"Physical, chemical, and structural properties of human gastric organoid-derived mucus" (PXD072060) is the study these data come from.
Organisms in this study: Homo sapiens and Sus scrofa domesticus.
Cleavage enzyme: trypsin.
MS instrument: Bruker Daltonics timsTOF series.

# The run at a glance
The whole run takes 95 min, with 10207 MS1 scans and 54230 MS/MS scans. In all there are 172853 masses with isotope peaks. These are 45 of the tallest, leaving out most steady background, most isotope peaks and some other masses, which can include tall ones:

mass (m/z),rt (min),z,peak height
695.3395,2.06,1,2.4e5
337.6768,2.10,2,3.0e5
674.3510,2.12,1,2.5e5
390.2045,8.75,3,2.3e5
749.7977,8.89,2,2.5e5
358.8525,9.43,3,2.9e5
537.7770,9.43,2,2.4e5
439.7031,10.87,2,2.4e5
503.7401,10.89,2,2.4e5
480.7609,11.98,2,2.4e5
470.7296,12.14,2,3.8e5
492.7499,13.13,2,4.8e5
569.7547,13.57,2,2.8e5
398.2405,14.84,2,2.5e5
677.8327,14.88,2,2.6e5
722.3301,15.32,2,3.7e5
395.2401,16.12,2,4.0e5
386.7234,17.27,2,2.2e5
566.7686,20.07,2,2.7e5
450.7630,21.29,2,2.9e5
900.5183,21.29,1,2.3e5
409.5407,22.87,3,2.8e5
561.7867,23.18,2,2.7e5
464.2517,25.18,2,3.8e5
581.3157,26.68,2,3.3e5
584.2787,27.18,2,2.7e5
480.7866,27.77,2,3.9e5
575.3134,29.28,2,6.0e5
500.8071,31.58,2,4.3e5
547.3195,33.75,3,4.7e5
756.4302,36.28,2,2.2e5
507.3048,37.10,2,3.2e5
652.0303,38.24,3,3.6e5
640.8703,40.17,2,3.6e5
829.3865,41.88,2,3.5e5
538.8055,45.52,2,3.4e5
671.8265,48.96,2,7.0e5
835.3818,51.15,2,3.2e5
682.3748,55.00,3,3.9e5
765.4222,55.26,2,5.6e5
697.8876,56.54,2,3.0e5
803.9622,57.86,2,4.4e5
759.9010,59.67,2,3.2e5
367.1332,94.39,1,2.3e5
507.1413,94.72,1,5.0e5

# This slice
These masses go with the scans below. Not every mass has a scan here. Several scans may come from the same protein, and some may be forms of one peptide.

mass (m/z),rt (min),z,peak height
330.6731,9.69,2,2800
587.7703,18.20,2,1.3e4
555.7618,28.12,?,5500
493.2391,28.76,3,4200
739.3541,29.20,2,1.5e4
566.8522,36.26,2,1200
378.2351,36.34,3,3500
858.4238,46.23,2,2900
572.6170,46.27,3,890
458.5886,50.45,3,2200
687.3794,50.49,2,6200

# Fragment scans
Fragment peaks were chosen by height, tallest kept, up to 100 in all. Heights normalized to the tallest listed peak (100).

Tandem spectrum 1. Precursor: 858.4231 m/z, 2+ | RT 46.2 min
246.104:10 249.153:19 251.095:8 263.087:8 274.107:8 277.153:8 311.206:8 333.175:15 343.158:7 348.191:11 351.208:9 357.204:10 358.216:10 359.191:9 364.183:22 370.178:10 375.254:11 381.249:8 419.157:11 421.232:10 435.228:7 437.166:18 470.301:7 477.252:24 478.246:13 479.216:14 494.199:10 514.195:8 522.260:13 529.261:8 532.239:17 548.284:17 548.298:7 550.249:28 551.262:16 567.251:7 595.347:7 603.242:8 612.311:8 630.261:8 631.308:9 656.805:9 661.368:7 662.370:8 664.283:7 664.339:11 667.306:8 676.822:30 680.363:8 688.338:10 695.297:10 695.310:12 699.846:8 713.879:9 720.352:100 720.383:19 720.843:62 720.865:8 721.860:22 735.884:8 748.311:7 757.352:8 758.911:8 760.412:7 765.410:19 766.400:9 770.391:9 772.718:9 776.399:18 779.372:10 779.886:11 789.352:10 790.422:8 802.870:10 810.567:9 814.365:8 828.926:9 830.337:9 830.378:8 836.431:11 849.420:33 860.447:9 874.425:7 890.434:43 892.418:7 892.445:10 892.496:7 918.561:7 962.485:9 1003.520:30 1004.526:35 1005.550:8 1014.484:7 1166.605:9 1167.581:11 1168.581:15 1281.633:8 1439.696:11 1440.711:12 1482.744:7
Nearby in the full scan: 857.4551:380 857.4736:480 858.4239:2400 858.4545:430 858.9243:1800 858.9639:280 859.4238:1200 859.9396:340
Fragment annotation: 477.252 -> y4; 548.284 -> y5 +A; 661.368 -> y6 +L; 776.399 -> y7 +D; 890.434 -> y8 +N; 1003.520 -> y9 +L; 1166.605 -> y10 +Y; 676.822 -> y12(2+) +N[Deamidated]A; 1439.696 -> y13 +S; 720.352 -> y13(2+); 277.153 -> b2 +LY; 364.183 -> b3 +S; 479.216 -> b4 +N[Deamidated]; 550.249 -> b5 +A; 532.239 -> b5-H2O; 695.310 -> b6-H2O; 849.420 -> p-H2O(2+); 343.158 -> internal LND; 348.191 -> internal AYL; 437.166 -> internal YSN[Deamidated]A; 1004.526 -> y9 isotope; 1440.711 -> y13 isotope
Likeliest peptide: LYSN[Deamidated]AYLNDLAGC[Carbamidomethyl]IK (confidence 0.99)
Source protein: Aldehyde dehydrogenase 1A1 (ALDH1A1, P00352)

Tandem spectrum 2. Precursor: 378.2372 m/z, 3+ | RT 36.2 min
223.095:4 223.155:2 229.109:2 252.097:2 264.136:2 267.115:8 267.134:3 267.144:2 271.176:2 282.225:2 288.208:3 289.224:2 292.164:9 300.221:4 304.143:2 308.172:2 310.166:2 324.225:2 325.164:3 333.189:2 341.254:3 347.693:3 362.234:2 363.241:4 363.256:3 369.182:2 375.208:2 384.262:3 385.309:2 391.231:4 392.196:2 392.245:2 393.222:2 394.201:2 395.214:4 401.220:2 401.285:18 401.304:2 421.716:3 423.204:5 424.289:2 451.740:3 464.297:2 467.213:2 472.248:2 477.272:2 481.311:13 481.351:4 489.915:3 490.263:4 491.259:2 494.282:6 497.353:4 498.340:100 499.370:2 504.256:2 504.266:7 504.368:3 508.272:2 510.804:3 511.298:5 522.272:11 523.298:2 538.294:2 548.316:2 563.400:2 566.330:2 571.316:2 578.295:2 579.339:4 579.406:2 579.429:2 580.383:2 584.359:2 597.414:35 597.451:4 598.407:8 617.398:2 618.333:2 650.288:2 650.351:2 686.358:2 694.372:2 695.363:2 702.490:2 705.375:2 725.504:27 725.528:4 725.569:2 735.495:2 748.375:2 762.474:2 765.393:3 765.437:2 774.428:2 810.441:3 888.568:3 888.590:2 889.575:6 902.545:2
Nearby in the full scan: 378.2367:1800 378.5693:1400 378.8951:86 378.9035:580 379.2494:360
Fragment annotation: 288.208 -> y2 +LR; 401.285 -> y3 +L; 498.340 -> y4 +P; 597.414 -> y5 +V; 423.204 -> b3 +FFQ; 271.176 -> y2-NH3; 384.262 -> y3-NH3; 481.311 -> y4-NH3; 580.383 -> y5-NH3; 618.333 -> b5-NH3; 395.214 -> a3
Likeliest peptide: FFQLVPLLR (confidence 0.99)
Source protein: Uncharacterized protein (A0A480HH38, Sus scrofa)

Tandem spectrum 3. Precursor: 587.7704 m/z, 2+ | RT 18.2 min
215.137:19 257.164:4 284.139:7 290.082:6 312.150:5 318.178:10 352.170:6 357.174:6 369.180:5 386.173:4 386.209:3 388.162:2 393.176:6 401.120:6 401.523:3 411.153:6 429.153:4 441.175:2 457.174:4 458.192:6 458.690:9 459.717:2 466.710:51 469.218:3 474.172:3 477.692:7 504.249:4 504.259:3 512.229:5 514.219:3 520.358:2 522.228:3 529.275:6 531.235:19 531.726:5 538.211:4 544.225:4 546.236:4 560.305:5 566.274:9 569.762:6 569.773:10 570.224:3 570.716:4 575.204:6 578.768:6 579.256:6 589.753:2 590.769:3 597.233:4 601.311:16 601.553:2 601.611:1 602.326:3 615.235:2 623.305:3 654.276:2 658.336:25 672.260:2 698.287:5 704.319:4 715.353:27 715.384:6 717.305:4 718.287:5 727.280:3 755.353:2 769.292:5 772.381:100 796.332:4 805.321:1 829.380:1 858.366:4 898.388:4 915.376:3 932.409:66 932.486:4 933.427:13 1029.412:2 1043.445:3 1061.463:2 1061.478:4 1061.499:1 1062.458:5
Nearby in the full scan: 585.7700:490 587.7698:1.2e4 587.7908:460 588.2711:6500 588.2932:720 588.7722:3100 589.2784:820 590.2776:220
Fragment annotation: 318.178 -> y3 +GNK; 504.259 -> y4 +W; 601.311 -> y5 +P; 658.336 -> y6 +G; 715.353 -> y7 +G; 772.381 -> y8 +G; 932.409 -> y9 +C[Carbamidomethyl]; 466.710 -> y9(2+); 1061.463 -> y10 +E; 531.235 -> y10(2+); 755.353 -> y8-NH3; 915.376 -> y9-NH3; 458.192 -> y9-NH3(2+); 1043.445 -> y10-H2O; 522.228 -> y10-H2O(2+); 215.137 -> a2; 578.768 -> p-H2O(2+); 579.256 -> p-NH3(2+); 284.139 -> internal PW; 290.082 -> internal EC[Carbamidomethyl]
Likeliest peptide: LEC[Carbamidomethyl]GGGPWGNK (confidence 0.99)
Source protein: Aldehyde dehydrogenase 1A1 (ALDH1A1, P00352)

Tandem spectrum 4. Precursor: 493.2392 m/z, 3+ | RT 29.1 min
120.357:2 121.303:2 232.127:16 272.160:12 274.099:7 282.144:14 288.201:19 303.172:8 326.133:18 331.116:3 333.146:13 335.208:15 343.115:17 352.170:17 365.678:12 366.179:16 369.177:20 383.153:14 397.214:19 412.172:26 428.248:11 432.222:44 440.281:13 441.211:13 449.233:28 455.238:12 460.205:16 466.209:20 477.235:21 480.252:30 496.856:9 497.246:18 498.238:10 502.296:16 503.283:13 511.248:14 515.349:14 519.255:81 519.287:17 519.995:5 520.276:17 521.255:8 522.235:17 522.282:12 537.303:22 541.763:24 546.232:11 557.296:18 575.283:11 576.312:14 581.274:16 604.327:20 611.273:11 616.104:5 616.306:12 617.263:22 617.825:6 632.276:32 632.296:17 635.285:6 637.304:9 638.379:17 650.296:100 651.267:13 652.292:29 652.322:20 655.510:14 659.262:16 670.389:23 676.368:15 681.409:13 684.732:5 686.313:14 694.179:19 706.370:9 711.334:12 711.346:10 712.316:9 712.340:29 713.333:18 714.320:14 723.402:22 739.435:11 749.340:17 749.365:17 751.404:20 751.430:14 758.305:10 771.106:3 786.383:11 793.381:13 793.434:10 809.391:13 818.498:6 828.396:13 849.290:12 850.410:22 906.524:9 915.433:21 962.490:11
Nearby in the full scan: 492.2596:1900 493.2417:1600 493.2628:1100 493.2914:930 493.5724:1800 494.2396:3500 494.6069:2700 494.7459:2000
Fragment annotation: 432.222 -> y4; 519.255 -> y5 +S; 650.296 -> y6 +M; 749.365 -> y7 +V; 850.410 -> y8 +T; 366.179 -> y7-H2O(2+); 616.306 -> y12-NH3(2+); 326.133 -> b3-NH3; 611.273 -> b6-NH3; 711.334 -> b7-H2O; 712.316 -> b7-NH3
Likeliest peptide: NDLSPTTVMSEGAR (confidence 0.90)
Source protein: Flavin reductase (NADPH) (BLVRB, P30043)

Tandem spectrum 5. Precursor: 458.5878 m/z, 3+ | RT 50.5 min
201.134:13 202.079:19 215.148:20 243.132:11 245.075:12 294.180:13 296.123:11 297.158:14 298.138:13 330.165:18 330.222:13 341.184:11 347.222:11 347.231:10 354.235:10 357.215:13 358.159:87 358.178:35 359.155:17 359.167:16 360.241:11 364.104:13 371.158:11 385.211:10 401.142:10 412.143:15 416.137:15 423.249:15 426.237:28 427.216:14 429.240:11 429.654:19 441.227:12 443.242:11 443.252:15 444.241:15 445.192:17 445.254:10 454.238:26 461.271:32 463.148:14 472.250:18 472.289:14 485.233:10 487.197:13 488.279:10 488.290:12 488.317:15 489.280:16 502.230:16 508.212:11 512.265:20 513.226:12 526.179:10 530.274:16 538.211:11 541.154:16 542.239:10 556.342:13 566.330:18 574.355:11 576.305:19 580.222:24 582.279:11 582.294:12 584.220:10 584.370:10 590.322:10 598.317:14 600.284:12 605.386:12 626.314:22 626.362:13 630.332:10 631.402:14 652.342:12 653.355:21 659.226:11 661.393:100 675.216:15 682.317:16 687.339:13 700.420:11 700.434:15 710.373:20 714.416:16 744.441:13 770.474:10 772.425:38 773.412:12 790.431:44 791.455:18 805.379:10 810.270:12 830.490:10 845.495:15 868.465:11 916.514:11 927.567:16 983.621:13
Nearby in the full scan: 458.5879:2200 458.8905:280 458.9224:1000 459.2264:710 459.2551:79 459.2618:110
Fragment annotation: 347.231 -> y3 +SIK; 461.271 -> y4 +N; 574.355 -> y5 +I; 661.393 -> y6 +S; 790.431 -> y7 +E; 243.132 -> b2 +LE; 358.159 -> b3 +D; 444.241 -> y4-NH3; 556.342 -> y5-H2O; 772.425 -> y7-H2O; 773.412 -> y7-NH3; 443.252 -> y8-H2O(2+); 566.330 -> b5-H2O; 330.165 -> a3
Likeliest peptide: LEDILESINSIK (confidence 0.99)
Source protein: Transmembrane emp24 domain-containing protein 5 (TMED5, Q9Y3A6)

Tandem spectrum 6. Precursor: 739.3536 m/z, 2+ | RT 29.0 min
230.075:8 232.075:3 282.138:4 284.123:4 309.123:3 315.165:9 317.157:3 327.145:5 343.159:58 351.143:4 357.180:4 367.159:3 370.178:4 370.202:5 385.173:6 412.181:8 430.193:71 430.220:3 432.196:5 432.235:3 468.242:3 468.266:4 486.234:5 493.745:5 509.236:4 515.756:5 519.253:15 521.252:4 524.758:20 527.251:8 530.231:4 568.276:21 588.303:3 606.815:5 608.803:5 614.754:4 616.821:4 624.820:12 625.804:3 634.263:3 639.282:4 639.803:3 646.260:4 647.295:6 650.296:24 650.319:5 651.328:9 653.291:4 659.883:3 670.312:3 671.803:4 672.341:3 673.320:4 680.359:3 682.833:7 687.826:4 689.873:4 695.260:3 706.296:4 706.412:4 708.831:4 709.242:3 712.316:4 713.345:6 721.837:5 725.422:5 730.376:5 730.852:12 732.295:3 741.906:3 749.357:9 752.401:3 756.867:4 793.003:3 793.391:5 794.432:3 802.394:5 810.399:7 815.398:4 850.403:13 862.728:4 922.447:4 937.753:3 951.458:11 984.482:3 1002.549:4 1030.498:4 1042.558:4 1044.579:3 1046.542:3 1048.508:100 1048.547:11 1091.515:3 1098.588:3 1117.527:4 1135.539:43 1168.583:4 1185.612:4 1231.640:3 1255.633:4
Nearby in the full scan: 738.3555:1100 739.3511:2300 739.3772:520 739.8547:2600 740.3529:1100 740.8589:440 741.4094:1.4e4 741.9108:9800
Same neutral mass as scan 4, at another charge and at about the same time. The peaks in common include scan 4's y5, y6, y7 and y8.
Fragment annotation: 519.253 -> y5; 650.296 -> y6 +M; 749.357 -> y7 +V; 850.403 -> y8 +T; 951.458 -> y9 +T; 1048.508 -> y10 +P; 524.758 -> y10(2+); 1135.539 -> y11 +S; 568.276 -> y11(2+); 624.820 -> y12(2+) +L; 230.075 -> b2 +ND; 343.159 -> b3 +L; 430.193 -> b4 +S; 527.251 -> b5 +P; 1030.498 -> y10-H2O; 515.756 -> y10-H2O(2+); 1117.527 -> y11-H2O; 673.320 -> y13-H2O(2+); 412.181 -> b4-H2O; 509.236 -> b5-H2O; 712.316 -> b7-NH3; 810.399 -> b8-H2O; 315.165 -> a3; 730.852 -> p-NH3(2+)
Likeliest peptide: NDLSPTTVMSEGAR (confidence 0.99)
Source protein: Flavin reductase (NADPH) (BLVRB, P30043)

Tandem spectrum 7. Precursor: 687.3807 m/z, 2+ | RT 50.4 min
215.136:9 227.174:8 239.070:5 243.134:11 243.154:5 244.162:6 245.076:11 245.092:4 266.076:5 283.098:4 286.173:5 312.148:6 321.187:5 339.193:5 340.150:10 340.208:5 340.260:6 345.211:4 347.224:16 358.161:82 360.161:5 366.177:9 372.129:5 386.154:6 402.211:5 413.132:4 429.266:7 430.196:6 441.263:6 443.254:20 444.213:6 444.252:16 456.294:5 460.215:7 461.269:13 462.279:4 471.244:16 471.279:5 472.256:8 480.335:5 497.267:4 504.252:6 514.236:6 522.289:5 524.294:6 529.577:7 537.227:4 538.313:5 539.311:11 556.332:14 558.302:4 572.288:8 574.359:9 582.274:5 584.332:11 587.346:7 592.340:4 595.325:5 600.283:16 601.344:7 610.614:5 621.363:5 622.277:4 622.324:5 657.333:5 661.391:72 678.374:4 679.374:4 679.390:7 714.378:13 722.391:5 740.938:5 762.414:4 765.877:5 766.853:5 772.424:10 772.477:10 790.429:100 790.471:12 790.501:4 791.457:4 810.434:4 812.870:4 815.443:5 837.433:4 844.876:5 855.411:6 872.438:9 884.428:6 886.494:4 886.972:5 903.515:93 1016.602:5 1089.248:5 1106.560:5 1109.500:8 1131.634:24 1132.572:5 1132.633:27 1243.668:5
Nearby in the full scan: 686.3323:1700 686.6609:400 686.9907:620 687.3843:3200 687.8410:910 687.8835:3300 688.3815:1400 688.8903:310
Same neutral mass as scan 5, in a different charge state and at about the same time. The peaks in common include that scan's b2, b3, y3, y4, y5, y6 and y7.
Fragment annotation: 347.224 -> y3 +SIK; 461.269 -> y4 +N; 574.359 -> y5 +I; 661.391 -> y6 +S; 790.429 -> y7 +E; 903.515 -> y8 +L; 1016.602 -> y9 +I; 1131.634 -> y10 +D; 243.134 -> b2 +LE; 358.161 -> b3 +D; 471.244 -> b4 +I; 584.332 -> b5 +L; 443.254 -> y4-H2O; 444.252 -> y4-NH3; 772.424 -> y7-H2O; 886.494 -> y8-NH3; 622.324 -> y11-NH3(2+); 340.150 -> b3-H2O; 215.136 -> a2; 556.332 -> a5; 678.374 -> p-H2O(2+); 227.174 -> internal IL; 245.076 -> internal ED; 444.213 -> internal ESIN; 1132.633 -> y10 isotope
Likeliest peptide: LEDILESINSIK (confidence 0.99)
Source protein: Transmembrane emp24 domain-containing protein 5 (TMED5, Q9Y3A6)

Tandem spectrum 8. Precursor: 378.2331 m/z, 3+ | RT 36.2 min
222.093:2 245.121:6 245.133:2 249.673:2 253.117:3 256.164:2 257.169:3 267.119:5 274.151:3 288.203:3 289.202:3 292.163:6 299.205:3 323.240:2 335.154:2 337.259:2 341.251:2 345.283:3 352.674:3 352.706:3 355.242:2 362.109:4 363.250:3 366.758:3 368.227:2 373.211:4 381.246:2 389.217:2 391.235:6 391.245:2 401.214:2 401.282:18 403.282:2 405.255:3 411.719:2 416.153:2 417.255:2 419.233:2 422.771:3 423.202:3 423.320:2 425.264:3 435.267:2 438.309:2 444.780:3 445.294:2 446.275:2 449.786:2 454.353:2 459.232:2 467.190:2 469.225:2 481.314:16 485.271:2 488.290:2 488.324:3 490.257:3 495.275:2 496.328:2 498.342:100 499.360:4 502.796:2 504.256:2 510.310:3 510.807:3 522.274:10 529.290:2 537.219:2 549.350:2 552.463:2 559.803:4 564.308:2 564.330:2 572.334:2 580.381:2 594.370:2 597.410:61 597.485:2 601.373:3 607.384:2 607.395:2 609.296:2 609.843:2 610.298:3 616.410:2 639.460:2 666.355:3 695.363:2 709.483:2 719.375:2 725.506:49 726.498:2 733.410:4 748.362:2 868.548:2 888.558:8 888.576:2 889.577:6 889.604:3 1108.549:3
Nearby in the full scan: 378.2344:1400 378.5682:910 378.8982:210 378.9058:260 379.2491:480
Same precursor as scan 2 and at about the same time. Recurring here: that scan's b3, y2, y3, y4 and y5.
Fragment annotation: 288.203 -> y2 +LR; 401.282 -> y3 +L; 498.342 -> y4 +P; 249.673 -> y4(2+); 597.410 -> y5 +V; 299.205 -> y5(2+); 423.202 -> b3 +FFQ; 481.314 -> y4-NH3; 580.381 -> y5-NH3; 389.217 -> internal FQL; 488.290 -> internal FQLV
Likeliest peptide: FFQLVPLLR (confidence 0.95)
Source protein: Uncharacterized protein (A0A480HH38, Sus scrofa)

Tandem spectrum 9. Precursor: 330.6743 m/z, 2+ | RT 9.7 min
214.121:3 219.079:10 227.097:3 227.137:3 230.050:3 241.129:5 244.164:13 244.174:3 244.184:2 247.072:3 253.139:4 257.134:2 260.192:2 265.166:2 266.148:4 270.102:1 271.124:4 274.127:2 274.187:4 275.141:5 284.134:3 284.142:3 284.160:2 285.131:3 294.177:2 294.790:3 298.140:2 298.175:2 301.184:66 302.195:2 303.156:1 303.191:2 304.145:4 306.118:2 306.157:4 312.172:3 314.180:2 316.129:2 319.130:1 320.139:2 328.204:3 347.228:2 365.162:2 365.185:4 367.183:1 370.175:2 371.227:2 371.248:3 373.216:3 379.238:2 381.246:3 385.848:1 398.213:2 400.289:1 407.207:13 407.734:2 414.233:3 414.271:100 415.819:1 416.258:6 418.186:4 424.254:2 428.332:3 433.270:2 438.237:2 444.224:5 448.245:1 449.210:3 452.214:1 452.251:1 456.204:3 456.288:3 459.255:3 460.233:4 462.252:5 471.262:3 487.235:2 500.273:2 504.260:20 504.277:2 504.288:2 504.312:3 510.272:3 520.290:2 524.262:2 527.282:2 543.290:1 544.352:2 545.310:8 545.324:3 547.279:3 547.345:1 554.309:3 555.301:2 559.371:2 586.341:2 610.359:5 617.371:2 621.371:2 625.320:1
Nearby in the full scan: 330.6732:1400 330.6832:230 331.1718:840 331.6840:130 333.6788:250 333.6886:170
Fragment annotation: none made
Likeliest peptide: none found

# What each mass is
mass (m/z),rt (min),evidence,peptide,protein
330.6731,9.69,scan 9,unknown,-
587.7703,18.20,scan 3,LEC[Carbamidomethyl]GGGPWGNK,ALDH1A1
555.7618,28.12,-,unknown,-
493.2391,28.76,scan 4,NDLSPTTVMSEGAR,BLVRB
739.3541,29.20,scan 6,NDLSPTTVMSEGAR,BLVRB
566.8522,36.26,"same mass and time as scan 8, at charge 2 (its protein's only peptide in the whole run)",FFQLVPLLR,Uncharacterized protein (A0A480HH38) (rests on one peptide)
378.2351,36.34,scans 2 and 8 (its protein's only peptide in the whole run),FFQLVPLLR,Uncharacterized protein (A0A480HH38) (rests on one peptide)
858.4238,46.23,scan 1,LYSN[Deamidated]AYLNDLAGC[Carbamidomethyl]IK,ALDH1A1
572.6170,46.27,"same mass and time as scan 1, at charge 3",LYSN[Deamidated]AYLNDLAGC[Carbamidomethyl]IK,ALDH1A1
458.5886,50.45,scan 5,LEDILESINSIK,TMED5
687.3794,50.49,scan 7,LEDILESINSIK,TMED5

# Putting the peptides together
- Scans 1 and 3: 2 peptides of Aldehyde dehydrogenase 1A1 (ALDH1A1, P00352). These scans cover residues 114-128 and 368-378 of its 501 residues.